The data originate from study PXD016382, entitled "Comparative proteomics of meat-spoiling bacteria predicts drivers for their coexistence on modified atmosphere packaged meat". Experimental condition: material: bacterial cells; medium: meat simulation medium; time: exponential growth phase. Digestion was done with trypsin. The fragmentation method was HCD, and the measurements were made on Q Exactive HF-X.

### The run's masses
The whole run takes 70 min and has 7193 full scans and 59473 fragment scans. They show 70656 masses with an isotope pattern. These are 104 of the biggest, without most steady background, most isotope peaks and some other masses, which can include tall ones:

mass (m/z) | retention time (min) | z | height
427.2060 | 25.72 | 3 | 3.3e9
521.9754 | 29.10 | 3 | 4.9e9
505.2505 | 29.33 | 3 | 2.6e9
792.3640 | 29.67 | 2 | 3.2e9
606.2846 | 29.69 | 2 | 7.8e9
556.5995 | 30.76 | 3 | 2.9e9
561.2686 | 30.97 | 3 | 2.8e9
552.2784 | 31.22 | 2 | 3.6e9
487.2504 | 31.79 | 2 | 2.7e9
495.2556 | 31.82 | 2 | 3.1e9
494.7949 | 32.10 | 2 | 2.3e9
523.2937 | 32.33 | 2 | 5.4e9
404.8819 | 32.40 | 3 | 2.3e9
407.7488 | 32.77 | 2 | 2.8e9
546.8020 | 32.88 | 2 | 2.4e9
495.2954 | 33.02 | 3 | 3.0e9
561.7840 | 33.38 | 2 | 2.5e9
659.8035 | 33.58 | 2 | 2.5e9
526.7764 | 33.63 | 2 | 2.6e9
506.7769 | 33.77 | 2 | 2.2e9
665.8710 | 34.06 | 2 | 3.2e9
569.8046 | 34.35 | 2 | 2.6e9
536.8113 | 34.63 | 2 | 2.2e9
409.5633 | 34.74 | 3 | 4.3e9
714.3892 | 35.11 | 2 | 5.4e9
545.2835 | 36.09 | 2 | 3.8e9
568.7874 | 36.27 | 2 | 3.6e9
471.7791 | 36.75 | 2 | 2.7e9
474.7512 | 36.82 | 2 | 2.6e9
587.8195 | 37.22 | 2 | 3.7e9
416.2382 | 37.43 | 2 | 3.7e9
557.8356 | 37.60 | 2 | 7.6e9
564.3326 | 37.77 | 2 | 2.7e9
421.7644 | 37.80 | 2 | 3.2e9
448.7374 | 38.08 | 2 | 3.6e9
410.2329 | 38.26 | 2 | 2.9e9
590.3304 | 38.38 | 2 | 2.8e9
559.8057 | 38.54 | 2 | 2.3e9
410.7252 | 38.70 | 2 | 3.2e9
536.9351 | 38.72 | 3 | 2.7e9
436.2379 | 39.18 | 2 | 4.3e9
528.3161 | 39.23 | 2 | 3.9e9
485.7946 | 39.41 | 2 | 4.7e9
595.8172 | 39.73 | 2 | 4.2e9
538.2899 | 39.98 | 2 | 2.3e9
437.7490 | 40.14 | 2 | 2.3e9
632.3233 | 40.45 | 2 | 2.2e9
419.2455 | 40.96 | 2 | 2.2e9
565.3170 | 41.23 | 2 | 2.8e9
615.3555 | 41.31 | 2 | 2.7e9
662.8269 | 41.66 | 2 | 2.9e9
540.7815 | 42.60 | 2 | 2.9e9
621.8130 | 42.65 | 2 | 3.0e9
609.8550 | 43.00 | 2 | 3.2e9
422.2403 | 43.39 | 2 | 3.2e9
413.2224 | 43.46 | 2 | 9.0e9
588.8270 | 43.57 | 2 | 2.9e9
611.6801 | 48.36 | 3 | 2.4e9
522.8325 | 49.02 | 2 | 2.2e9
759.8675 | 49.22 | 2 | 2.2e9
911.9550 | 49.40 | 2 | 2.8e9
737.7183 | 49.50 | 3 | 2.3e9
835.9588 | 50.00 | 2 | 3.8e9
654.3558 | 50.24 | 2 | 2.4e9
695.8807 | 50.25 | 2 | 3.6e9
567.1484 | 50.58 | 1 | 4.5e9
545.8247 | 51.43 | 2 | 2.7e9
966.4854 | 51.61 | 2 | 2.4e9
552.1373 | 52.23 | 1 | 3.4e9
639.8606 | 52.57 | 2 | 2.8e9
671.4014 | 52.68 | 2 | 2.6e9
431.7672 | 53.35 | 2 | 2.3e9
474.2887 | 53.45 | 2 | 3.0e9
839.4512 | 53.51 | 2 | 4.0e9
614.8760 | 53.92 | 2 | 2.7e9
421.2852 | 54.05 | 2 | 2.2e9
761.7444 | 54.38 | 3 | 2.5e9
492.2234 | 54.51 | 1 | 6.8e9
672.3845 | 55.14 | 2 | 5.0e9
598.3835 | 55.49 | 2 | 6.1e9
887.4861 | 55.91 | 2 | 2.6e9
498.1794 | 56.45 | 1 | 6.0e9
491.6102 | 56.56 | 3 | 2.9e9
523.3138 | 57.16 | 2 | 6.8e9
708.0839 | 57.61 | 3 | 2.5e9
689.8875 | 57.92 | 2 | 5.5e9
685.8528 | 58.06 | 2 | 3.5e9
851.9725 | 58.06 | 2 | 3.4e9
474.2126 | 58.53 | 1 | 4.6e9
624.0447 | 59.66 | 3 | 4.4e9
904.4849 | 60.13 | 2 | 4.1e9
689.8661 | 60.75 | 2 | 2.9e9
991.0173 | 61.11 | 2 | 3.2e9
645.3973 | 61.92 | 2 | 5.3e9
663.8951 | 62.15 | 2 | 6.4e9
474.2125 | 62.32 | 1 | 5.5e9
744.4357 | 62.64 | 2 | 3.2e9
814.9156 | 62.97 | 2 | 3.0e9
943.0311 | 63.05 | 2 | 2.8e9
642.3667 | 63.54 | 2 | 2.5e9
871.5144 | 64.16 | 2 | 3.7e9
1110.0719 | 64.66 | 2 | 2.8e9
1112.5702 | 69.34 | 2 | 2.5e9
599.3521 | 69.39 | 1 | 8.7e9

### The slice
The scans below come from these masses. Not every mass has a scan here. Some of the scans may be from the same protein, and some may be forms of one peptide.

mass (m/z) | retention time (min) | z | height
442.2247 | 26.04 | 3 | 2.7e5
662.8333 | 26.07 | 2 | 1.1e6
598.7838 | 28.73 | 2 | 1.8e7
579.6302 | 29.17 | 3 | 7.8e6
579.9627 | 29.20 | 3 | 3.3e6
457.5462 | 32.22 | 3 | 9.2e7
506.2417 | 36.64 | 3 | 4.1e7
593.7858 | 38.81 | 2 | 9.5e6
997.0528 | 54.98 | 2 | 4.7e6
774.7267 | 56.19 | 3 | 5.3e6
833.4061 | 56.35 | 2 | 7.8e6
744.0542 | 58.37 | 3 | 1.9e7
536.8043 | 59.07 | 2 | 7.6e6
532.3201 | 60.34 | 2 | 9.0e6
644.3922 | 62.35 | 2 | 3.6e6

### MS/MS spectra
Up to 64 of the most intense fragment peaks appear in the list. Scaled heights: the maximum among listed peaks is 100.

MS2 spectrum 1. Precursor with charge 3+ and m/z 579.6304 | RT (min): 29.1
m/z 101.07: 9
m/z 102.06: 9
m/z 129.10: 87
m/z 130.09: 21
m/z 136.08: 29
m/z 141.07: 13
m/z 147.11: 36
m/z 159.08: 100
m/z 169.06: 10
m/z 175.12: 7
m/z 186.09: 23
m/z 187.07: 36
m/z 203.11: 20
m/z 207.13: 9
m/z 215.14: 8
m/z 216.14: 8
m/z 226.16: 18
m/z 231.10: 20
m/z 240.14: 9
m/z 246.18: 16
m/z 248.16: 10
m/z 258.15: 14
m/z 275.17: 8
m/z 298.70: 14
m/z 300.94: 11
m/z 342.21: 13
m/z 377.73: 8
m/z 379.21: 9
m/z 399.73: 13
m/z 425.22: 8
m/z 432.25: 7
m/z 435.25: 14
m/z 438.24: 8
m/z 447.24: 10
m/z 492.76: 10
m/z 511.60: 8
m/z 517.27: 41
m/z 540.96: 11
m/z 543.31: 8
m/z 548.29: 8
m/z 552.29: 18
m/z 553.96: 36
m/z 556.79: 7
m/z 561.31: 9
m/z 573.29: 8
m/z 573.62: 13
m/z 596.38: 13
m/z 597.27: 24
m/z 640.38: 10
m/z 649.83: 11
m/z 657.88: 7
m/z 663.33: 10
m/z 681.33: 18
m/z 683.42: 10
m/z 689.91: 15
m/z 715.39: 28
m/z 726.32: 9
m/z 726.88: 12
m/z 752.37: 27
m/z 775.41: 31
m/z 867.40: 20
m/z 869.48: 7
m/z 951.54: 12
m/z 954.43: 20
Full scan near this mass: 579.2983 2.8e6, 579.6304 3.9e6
Peak assignments: 147.11 is y1, 275.17 is y2, 438.24 is y3, 552.29 is y4, 681.33 is y5, 752.37 is y6, 867.40 is y7, 954.43 is y8, 726.88 is y12^2, 775.41 is y13^2, 517.27 is y13^3, 540.96 is y14^3, 187.07 is b2, 869.48 is b8, 435.25 is b8^2, 492.76 is b9^2, 649.83 is b12^2, 129.10 is y1-18, 130.09 is y1-17, 258.15 is y2-17, 169.06 is b2-18, 159.08 is a2, 573.29 is prec-18^3, 573.62 is prec-17^3, 226.16 is internal-PK, 596.38 is internal-PKKEL, 683.42 is internal-PKKELS, 101.07 is immonium Q, 102.06 is immonium E, 136.08 is immonium Y
Proposed peptide: DAPKKELSDAENYQK picked at isotope +1
Estimated probability: 99%
From: Single-stranded-DNA-specific exonuclease RecJ (recJ, A0A7Z8CYG0)

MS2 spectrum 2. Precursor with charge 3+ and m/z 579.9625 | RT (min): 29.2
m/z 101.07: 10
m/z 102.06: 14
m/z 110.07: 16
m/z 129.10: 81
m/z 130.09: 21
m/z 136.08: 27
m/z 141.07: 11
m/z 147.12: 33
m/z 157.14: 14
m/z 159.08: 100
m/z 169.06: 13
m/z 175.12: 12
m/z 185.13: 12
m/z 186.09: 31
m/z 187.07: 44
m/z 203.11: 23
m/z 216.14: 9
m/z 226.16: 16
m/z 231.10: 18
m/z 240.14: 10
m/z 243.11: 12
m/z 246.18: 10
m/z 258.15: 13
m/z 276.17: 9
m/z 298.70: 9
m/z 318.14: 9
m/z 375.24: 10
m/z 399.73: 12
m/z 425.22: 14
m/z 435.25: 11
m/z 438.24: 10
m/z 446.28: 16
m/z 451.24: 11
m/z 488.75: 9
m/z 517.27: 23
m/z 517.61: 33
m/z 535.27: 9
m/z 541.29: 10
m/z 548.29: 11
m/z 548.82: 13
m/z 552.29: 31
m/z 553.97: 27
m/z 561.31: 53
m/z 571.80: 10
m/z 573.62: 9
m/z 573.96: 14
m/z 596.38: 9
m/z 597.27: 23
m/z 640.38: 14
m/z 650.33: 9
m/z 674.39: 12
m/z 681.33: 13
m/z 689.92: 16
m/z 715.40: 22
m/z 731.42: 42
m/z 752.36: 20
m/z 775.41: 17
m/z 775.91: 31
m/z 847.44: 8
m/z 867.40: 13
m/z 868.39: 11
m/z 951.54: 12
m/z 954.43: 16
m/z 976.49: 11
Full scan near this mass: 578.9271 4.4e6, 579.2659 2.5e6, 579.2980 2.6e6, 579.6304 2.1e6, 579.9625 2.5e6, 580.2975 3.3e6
Peak assignments: 147.12 is y1, 438.24 is y3, 552.29 is y4, 681.33 is y5, 752.36 is y6, 867.40 is y7, 954.43 is y8, 775.41 is y13^2, 517.27 is y13^3, 187.07 is b2, 435.25 is b8^2, 129.10 is y1-18, 130.09 is y1-17, 258.15 is y2-17, 169.06 is b2-18, 159.08 is a2, 573.62 is prec-17^3, 596.38 is internal-PKKEL, 101.07 is immonium Q, 102.06 is immonium E, 136.08 is immonium Y, 517.61 is y13^3 M+1, 573.96 is prec-17^3 M+1, 775.91 is y13^2 M+1
Proposed peptide: DAPKKELSDAENYQK picked at isotope +2
Estimated probability: 99%
From: Single-stranded-DNA-specific exonuclease RecJ (recJ, A0A7Z8CYG0)

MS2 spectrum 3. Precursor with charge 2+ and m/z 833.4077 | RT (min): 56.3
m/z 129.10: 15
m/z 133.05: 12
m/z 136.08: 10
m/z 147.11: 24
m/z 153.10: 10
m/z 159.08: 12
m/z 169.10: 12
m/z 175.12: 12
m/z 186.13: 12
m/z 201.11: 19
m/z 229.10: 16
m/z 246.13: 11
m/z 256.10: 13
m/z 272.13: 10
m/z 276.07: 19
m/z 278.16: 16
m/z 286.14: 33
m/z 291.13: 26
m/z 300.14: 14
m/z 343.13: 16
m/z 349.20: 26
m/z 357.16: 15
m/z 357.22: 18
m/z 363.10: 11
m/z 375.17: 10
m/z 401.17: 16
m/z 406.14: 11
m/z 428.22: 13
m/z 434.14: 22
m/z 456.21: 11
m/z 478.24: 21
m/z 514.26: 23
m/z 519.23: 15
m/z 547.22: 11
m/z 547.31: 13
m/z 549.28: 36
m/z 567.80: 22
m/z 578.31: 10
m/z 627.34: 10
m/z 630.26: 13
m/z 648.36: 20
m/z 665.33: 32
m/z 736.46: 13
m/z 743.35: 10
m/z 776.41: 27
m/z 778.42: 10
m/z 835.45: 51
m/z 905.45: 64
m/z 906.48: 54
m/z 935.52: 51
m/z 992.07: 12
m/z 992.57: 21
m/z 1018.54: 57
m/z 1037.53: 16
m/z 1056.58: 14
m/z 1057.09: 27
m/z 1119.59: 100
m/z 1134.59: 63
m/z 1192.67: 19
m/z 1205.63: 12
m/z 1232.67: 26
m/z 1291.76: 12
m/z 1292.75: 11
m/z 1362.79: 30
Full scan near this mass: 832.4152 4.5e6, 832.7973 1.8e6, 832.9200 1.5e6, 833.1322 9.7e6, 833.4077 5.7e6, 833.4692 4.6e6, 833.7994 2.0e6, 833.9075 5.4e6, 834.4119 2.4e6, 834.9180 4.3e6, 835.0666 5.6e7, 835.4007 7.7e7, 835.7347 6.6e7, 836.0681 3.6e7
Peak assignments: 147.11 is y1, 278.16 is y2, 349.20 is y3, 478.24 is y4, 549.28 is y5, 776.41 is y7, 905.45 is y8, 1018.54 is y9, 1119.59 is y10, 1232.67 is y11, 159.08 is b2, 434.14 is b4, 547.22 is b5, 129.10 is y1-18, 256.10 is b3-18, 630.26 is b6-18, 743.35 is b7-18, 406.14 is a4, 519.23 is a5, 272.13 is internal-AEA, 357.16 is internal-C[Carbamidomethyl]LT-18, 363.10 is internal-SDC[Carbamidomethyl], 375.17 is internal-C[Carbamidomethyl]LT, 428.22 is internal-EQVA, 133.05 is immonium C(cam)
Proposed peptide: ASDC[Carbamidomethyl]LTLEQVAEAMK
Estimated probability: 99%
From: tRNA pseudouridine synthase B (truB, A0A7Z8CWX5)
Probable co-eluting peptide: IGDVEIPNRVVVAPMAGISNAAFR/3 at m/z 832.80, with 175.12 is y1, 286.14 is b3, 514.26 is b5, 578.31 is y5, 627.34 is b6, 835.45 is y8, 1037.53 is y10, 1134.59 is y11, 1205.63 is y12, 1362.79 is b13

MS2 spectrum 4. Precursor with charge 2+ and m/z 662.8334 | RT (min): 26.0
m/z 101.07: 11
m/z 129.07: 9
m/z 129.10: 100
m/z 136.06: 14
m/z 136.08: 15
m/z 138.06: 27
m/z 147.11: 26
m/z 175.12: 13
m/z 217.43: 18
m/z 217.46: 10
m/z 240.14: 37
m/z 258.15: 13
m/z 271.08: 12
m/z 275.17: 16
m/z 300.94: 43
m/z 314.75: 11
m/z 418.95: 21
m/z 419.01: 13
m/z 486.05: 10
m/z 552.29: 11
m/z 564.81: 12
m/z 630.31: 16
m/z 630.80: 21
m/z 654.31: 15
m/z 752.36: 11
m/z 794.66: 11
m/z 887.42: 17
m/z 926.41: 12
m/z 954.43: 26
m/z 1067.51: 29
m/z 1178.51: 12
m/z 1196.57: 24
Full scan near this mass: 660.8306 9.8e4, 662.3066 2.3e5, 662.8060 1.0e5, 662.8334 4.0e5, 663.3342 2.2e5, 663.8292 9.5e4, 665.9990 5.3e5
Peak assignments: 147.11 is y1, 275.17 is y2, 552.29 is y4, 752.36 is y6, 954.43 is y8, 1067.51 is y9, 1196.57 is y10, 258.15 is b2, 887.42 is b8, 1178.51 is b10, 129.10 is y1-18, 240.14 is b2-18, 654.31 is prec-17^2, 101.07 is immonium Q, 136.08 is immonium Y
Proposed peptide: KELSDAENYQK
Estimated probability: 99%
From: Single-stranded-DNA-specific exonuclease RecJ (recJ, A0A7Z8CYG0)

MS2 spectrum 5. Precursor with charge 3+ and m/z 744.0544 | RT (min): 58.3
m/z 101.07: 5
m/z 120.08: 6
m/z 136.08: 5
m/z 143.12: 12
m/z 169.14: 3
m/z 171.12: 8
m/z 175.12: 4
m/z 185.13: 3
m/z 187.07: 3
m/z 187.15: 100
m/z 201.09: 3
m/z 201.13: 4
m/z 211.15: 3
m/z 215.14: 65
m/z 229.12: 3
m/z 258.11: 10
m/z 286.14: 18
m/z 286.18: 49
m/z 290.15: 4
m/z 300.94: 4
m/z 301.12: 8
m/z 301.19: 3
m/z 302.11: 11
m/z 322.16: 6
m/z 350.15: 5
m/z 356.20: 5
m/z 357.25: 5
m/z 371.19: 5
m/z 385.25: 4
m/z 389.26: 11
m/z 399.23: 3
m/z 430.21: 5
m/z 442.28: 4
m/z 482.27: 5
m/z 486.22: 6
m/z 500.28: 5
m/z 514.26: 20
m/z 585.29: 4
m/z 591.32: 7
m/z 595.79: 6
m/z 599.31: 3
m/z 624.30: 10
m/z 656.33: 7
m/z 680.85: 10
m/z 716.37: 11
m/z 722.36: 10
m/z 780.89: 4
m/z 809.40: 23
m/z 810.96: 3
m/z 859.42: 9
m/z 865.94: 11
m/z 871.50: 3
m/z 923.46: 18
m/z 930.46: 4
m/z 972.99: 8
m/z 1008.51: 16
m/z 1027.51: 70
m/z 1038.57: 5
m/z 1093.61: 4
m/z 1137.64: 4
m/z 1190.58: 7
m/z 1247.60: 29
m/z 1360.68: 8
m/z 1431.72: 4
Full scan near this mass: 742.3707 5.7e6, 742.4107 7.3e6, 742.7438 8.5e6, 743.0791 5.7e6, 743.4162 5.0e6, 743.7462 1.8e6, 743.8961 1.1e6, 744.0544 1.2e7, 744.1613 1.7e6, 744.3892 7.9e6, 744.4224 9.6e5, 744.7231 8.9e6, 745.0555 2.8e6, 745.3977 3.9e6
Peak assignments: 175.12 is y1, 389.26 is y3, 591.32 is y5, 722.36 is y6, 859.42 is y7, 430.21 is y7^2, 930.46 is y8, 1027.51 is y9, 514.26 is y9^2, 1190.58 is y10, 595.79 is y10^2, 1247.60 is y11, 624.30 is y11^2, 1360.68 is y12, 680.85 is y12^2, 1431.72 is y13, 716.37 is y13^2, 780.89 is y14^2, 809.40 is y15^2, 865.94 is y16^2, 923.46 is y17^2, 972.99 is y18^2, 1008.51 is y19^2, 215.14 is b2, 286.18 is b3, 385.25 is b4, 500.28 is b5, 482.27 is b5-18, 187.15 is a2, 357.25 is a4, 143.12 is internal-AV-28, 171.12 is internal-AV, 185.13 is internal-LA, 187.07 is internal-GE, 201.09 is internal-EA, 201.13 is internal-DL-28, 229.12 is internal-DL, 258.11 is internal-GEA, 286.14 is internal-AVD, 399.23 is internal-LAVD, 136.08 is immonium Y
Proposed peptide: TLAVDLGEALGYPAHMSDLTR
Estimated probability: 99%
From: tRNA pseudouridine synthase B (truB, A0A7Z8CWX5)

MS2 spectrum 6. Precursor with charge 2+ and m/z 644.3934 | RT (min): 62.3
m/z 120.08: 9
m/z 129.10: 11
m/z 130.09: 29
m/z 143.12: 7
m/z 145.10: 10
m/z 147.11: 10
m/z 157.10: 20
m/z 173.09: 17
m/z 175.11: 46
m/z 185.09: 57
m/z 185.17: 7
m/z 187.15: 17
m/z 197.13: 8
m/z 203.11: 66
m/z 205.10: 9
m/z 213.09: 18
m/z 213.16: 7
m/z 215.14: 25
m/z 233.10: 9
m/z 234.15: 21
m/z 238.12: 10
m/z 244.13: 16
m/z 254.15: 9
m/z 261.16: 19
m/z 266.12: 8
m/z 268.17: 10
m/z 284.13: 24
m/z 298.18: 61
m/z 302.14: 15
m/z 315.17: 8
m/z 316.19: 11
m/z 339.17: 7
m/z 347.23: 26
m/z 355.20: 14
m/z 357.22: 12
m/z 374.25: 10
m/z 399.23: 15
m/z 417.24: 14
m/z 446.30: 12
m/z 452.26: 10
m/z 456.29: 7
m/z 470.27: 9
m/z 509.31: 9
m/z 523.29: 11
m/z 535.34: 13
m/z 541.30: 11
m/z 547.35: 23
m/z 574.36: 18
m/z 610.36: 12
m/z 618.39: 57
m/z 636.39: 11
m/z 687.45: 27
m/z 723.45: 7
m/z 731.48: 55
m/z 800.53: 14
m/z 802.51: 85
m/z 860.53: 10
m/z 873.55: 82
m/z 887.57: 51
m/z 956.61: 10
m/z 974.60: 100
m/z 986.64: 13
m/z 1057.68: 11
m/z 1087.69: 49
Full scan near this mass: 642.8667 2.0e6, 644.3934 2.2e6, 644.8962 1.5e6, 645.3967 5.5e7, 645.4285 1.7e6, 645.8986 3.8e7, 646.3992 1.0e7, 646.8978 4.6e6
Peak assignments: 147.11 is y1, 261.16 is y3, 374.25 is y4, 574.36 is y6, 687.45 is y7, 800.53 is y8, 887.57 is y9, 986.64 is y10, 1057.68 is y11, 302.14 is b3, 129.10 is y1-18, 130.09 is y1-17, 244.13 is y3-17, 357.22 is y4-17, 213.09 is b2-18, 284.13 is b3-18, 203.11 is a2
Proposed peptide: ETAVSILSLIGGK
Estimated probability: 90%
From: PTS system sucrose-specific EIIBCA component (MX635_09510, A0AAW8RG69)

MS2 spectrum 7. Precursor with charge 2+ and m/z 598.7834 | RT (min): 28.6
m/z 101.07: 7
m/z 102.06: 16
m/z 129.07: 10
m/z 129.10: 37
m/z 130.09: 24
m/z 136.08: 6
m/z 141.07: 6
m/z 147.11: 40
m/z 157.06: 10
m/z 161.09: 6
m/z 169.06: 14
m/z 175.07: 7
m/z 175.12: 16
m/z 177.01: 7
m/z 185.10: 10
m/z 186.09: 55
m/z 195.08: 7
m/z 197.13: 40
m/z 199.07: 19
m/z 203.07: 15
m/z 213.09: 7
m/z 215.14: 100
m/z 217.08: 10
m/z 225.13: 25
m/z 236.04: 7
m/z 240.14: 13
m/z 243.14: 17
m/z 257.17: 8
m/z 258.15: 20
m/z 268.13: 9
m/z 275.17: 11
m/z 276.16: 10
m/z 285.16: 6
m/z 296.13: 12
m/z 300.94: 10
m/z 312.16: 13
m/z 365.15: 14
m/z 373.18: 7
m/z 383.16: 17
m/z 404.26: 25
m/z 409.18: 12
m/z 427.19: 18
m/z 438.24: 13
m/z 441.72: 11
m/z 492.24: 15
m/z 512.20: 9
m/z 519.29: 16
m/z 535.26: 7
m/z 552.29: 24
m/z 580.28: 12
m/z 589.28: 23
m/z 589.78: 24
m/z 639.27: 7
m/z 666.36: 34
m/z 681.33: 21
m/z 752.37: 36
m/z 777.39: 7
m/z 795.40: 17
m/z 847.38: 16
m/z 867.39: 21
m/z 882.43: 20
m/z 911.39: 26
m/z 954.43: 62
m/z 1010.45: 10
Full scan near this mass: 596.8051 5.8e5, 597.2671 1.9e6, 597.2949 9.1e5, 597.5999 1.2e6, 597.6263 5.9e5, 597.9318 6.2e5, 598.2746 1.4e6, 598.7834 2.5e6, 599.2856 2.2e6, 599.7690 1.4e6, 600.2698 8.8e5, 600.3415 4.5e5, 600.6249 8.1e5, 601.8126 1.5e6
Against scan 4, the neutral mass is about 128.10 Da lighter. The peaks in common include that scan's y1, y2, y4, y6 and y8.
Peak assignments: 147.11 is y1, 275.17 is y2, 438.24 is y3, 552.29 is y4, 681.33 is y5, 752.37 is y6, 867.39 is y7, 954.43 is y8, 243.14 is b2, 129.10 is y1-18, 130.09 is y1-17, 257.17 is y2-18, 258.15 is y2-17, 535.26 is y4-17, 225.13 is b2-18, 312.16 is b3-18, 427.19 is b4-18, 102.06 is a1, 215.14 is a2, 589.78 is prec-18^2, 175.07 is internal-SD-28, 203.07 is internal-SD, 101.07 is immonium Q, 136.08 is immonium Y
Proposed peptide: ELSDAENYQK
Estimated probability: 99%
From: Single-stranded-DNA-specific exonuclease RecJ (recJ, A0A7Z8CYG0)

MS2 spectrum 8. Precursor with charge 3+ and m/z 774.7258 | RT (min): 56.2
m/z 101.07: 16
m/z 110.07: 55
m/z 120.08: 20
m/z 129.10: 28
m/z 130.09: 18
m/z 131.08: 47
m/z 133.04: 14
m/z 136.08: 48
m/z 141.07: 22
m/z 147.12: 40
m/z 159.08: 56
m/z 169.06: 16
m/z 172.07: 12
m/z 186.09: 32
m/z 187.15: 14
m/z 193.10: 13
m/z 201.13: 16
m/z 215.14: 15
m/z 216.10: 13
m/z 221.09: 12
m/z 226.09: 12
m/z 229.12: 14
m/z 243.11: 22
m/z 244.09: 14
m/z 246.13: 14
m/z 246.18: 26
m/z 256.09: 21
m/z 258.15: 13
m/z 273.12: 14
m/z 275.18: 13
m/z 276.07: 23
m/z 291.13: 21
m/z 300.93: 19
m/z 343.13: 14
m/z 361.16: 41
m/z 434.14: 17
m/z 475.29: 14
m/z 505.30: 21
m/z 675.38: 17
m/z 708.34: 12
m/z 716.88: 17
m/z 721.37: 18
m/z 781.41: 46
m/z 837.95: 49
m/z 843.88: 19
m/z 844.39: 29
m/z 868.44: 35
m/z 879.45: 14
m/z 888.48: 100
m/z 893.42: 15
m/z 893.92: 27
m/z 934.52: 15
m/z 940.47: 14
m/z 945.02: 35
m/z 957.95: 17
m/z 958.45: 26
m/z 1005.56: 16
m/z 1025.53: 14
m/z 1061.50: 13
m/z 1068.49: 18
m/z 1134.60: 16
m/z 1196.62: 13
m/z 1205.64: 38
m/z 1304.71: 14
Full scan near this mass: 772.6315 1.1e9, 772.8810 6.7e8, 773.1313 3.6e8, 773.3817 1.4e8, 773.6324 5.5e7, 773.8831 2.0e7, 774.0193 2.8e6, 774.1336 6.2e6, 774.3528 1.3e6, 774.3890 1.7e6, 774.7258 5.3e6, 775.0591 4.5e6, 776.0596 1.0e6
Relative to scan 3, the neutral mass is about 656.35 Da heavier. Recurring here: that scan's b2, b4 and y1. Moved by the same mass: scan 3's y2 to 934.52 (y8 here), y3 to 1005.56 (y9 here), y4 to 1134.60 (y10 here), y5 to 1205.64 (y11 here).
Peak assignments: 147.12 is y1, 275.18 is y2, 475.29 is y4, 675.38 is y6, 934.52 is y8, 1005.56 is y9, 1134.60 is y10, 1205.64 is y11, 1304.71 is y12, 716.88 is y13^2, 781.41 is y14^2, 837.95 is y15^2, 888.48 is y16^2, 945.02 is y17^2, 159.08 is b2, 434.14 is b4, 129.10 is y1-18, 130.09 is y1-17, 258.15 is y2-17, 141.07 is b2-18, 256.09 is b3-18, 131.08 is a2, 187.15 is internal-LT-28, 201.13 is internal-SI, 215.14 is internal-LT, 276.07 is internal-DC[Carbamidomethyl], 101.07 is immonium Q, 133.04 is immonium C(cam)
Proposed peptide: ASDC[Carbamidomethyl]LTLEQVAEAMKAESIQK
Estimated probability: 99%
From: tRNA pseudouridine synthase B (truB, A0A7Z8CWX5)

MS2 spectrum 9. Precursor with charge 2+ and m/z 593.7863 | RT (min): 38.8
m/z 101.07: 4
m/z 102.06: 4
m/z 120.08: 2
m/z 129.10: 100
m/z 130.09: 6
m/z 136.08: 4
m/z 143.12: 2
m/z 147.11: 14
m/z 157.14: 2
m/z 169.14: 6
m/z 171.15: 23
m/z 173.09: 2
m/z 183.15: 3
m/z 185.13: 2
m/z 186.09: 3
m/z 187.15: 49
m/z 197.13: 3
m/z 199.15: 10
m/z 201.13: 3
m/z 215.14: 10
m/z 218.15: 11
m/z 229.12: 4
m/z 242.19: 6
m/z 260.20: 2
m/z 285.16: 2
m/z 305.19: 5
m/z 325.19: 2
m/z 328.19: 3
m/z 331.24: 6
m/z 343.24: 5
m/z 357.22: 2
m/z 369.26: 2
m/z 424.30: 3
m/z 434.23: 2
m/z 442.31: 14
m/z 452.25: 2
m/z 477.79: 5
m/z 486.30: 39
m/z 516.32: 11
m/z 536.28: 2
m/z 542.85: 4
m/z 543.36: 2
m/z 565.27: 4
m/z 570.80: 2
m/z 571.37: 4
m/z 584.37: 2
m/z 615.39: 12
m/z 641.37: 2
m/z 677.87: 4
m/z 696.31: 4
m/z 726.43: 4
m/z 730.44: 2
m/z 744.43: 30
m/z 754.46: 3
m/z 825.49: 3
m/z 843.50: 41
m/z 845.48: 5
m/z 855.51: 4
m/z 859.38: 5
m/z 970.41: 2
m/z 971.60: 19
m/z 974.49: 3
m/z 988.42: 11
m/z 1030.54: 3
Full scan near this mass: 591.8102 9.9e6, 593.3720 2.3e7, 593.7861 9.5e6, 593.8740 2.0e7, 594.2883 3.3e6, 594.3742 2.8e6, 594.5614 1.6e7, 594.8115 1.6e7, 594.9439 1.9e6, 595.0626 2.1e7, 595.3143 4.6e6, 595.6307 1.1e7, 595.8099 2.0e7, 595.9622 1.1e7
Peak assignments: 147.11 is y1, 305.19 is y3, 434.23 is y4, 565.27 is y5, 696.31 is y6, 859.38 is y7, 988.42 is y8, 199.15 is b2, 328.19 is b3, 129.10 is y1-18, 130.09 is y1-17, 970.41 is y8-18, 171.15 is a2, 102.06 is immonium E, 136.08 is immonium Y
Proposed peptide: VVEYMMETGK
Estimated probability: 99%
From: tRNA pseudouridine synthase B (truB, A0A7Z8CWX5)
Probable co-eluting peptide: TLKVEVGQLAK/2 at m/z 593.37, with 215.14 is b2, 218.15 is y2, 331.24 is y3, 343.24 is b3, 442.31 is b4, 516.32 is y5, 615.39 is y6, 744.43 is y7, 843.50 is y8, 855.51 is b8, 971.60 is y9

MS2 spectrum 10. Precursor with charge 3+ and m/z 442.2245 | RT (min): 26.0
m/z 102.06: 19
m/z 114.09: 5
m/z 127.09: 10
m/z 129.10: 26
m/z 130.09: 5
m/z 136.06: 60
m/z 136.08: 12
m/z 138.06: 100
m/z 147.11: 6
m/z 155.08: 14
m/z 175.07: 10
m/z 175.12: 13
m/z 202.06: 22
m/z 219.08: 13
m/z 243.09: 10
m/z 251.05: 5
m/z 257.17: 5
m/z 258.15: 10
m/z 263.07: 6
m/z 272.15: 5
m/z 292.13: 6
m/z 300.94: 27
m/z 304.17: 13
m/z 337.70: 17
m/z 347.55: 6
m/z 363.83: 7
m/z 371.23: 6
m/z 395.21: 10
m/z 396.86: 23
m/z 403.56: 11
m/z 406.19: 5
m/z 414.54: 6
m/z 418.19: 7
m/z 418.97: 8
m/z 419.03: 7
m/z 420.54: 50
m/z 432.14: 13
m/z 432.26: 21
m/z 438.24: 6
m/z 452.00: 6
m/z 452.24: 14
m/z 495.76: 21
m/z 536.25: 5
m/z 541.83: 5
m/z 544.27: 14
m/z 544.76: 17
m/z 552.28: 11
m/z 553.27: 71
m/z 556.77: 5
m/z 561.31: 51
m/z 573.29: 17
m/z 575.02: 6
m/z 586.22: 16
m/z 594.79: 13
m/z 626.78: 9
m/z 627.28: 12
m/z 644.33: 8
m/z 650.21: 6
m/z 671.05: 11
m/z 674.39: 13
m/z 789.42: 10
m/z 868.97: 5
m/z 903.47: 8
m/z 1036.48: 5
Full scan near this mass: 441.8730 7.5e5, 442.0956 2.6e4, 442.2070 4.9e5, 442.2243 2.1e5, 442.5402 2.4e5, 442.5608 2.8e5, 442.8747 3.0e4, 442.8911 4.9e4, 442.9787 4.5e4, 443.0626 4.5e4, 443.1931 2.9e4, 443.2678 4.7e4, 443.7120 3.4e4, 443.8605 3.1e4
Same neutral mass as scan 4, in a different charge state and at about the same time. The peaks in common include scan 4's b2, y1 and y4.
Peak assignments: 147.11 is y1, 438.24 is y3, 552.28 is y4, 258.15 is b2, 371.23 is b3, 573.29 is b5, 644.33 is b6, 129.10 is y1-18, 130.09 is y1-17, 257.17 is y2-18, 102.06 is immonium E, 136.08 is immonium Y
Proposed peptide: KELSDAENYQK
Estimated probability: 90%
From: Single-stranded-DNA-specific exonuclease RecJ (recJ, A0A7Z8CYG0)
Probable co-eluting peptide: AM[Oxidation]DSNDIEKER/3 at m/z 441.87, with 175.12 is y1, 219.08 is b2, 304.17 is y2, 432.26 is y3, 561.31 is y4, 650.21 is b6, 674.39 is y5, 789.42 is y6

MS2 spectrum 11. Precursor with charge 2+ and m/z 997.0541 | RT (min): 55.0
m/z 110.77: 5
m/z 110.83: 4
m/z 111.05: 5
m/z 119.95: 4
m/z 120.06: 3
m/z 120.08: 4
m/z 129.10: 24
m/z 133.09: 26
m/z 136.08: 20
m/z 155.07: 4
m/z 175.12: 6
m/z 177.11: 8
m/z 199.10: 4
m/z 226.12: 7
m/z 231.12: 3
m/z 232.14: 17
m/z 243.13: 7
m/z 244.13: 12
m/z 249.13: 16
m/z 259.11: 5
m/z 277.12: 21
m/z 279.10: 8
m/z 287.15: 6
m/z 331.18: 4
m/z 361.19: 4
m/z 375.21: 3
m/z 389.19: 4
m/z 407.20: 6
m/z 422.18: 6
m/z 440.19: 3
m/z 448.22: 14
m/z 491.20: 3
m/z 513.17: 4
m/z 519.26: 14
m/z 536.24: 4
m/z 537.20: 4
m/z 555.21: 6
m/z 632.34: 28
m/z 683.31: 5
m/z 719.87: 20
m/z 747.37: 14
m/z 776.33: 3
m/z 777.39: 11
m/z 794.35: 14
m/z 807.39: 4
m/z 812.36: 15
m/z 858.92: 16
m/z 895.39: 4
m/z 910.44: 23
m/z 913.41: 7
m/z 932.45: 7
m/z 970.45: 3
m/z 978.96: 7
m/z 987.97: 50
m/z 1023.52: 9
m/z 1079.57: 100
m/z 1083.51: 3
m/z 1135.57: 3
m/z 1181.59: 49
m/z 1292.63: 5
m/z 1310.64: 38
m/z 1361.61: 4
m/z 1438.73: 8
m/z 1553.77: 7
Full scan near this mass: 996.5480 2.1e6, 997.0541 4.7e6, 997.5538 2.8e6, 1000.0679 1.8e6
Peak assignments: none made
Proposed peptide: unknown

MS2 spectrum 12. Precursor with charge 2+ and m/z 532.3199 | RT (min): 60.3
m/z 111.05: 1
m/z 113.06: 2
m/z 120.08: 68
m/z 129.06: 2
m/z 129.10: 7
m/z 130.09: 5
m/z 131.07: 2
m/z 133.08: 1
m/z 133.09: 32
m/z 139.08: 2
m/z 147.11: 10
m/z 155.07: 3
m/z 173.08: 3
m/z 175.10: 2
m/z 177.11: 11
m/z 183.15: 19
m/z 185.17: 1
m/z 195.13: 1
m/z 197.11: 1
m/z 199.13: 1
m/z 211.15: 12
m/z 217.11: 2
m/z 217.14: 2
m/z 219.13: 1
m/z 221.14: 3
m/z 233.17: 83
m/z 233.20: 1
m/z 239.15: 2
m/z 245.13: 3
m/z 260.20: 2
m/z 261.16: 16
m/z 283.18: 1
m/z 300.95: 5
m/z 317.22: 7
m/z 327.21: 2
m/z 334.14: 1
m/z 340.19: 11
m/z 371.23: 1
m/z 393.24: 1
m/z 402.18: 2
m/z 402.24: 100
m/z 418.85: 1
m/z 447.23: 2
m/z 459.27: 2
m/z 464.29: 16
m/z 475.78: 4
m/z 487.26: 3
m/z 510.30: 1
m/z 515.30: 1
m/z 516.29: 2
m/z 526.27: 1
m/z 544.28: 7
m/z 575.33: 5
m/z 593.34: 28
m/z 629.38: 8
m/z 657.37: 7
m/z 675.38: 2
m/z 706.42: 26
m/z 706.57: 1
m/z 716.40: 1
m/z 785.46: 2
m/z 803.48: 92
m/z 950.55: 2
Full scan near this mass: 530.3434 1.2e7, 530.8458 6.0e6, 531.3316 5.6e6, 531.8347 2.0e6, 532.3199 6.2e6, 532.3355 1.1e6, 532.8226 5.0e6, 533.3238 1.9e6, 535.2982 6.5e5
Peak assignments: 147.11 is y1, 260.20 is y2, 317.22 is y3, 464.29 is y4, 593.34 is y5, 706.42 is y6, 803.48 is y7, 402.24 is y7^2, 950.55 is y8, 475.78 is y8^2, 261.16 is b2, 129.10 is y1-18, 130.09 is y1-17, 575.33 is y5-18, 785.46 is y7-18, 393.24 is y7-18^2, 233.17 is a2, 183.15 is internal-PL-28, 211.15 is internal-PL, 217.14 is internal-FP-28, 245.13 is internal-FP, 334.14 is internal-EFG, 340.19 is internal-PLE, 447.23 is internal-LEFG, 487.26 is internal-FPLE, 544.28 is internal-PLEFG, 657.37 is internal-PLEFGL, 120.08 is immonium F
Proposed peptide: LFPLEFGLK
Estimated probability: 99%
From: tRNA pseudouridine synthase B (truB, A0A7Z8CWX5)

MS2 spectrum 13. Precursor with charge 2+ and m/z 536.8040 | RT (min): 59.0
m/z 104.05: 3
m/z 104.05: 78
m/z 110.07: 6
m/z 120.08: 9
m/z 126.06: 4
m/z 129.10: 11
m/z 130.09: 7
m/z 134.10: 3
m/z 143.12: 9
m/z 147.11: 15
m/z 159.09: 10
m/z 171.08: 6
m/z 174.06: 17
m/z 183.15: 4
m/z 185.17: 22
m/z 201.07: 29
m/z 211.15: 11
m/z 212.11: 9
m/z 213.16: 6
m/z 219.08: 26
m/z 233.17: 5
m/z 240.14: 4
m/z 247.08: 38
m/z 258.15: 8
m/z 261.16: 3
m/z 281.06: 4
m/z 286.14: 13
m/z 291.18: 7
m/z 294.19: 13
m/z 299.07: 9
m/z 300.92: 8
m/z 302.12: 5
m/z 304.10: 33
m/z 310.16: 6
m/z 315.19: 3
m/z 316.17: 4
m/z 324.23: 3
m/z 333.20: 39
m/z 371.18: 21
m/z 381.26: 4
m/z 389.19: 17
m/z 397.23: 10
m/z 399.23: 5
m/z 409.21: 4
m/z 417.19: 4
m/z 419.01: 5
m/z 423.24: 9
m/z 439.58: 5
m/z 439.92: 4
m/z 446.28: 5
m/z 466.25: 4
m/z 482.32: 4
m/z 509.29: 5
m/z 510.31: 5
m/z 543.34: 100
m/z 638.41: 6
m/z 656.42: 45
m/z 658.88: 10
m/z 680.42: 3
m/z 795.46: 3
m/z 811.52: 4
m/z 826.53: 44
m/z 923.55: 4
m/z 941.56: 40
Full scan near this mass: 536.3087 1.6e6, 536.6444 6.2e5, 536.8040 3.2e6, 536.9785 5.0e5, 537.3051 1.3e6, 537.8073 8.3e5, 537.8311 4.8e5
Peak assignments: 147.11 is y1, 333.20 is y2, 446.28 is y3, 543.34 is y4, 656.42 is y5, 826.53 is y7, 941.56 is y8, 247.08 is b2, 304.10 is b3, 417.19 is b4, 129.10 is y1-18, 130.09 is y1-17, 315.19 is y2-18, 316.17 is y2-17, 923.55 is y8-18, 219.08 is a2, 389.19 is a4, 183.15 is internal-LP-28, 211.15 is internal-LP, 286.14 is internal-DGI, 324.23 is internal-ILP, 397.23 is internal-PLW, 399.23 is internal-DGIL, 510.31 is internal-LPLW, 104.05 is immonium M, 159.09 is immonium W
Proposed peptide: MDGILPLWK
Estimated probability: 99%
From: tRNA pseudouridine synthase B (truB, A0A7Z8CWX5)

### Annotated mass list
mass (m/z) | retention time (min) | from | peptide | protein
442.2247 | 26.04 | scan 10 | KELSDAENYQK | recJ
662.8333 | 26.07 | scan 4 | KELSDAENYQK | recJ
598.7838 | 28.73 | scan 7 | ELSDAENYQK | recJ
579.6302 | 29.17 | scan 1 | DAPKKELSDAENYQK picked at isotope +1 | recJ
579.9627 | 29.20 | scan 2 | DAPKKELSDAENYQK picked at isotope +2 | recJ
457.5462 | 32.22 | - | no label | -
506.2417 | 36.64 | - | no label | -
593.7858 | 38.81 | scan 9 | VVEYMMETGK | truB
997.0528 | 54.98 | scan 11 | no label | -
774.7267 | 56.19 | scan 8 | ASDC[Carbamidomethyl]LTLEQVAEAMKAESIQK | truB
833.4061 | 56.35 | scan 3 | ASDC[Carbamidomethyl]LTLEQVAEAMK | truB
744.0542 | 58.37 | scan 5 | TLAVDLGEALGYPAHMSDLTR | truB
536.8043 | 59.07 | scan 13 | MDGILPLWK | truB
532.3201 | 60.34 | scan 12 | LFPLEFGLK | truB
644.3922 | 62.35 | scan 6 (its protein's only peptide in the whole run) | ETAVSILSLIGGK | PTS system sucrose-specific EIIBCA component (A0AAW8RG69) (rests on one peptide)

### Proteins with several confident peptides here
- Scans 1, 2, 4, 7 and 10: 3 peptides of Single-stranded-DNA-specific exonuclease RecJ (recJ, A0A7Z8CYG0). These scans cover residues 732-746 of its 777 residues.
- Scans 3, 5, 8, 9, 12 and 13: 6 peptides of tRNA pseudouridine synthase B (truB, A0A7Z8CWX5). These scans cover residues 1-9, 55-64, 181-201, 209-229 and 231-239 of its 304 residues.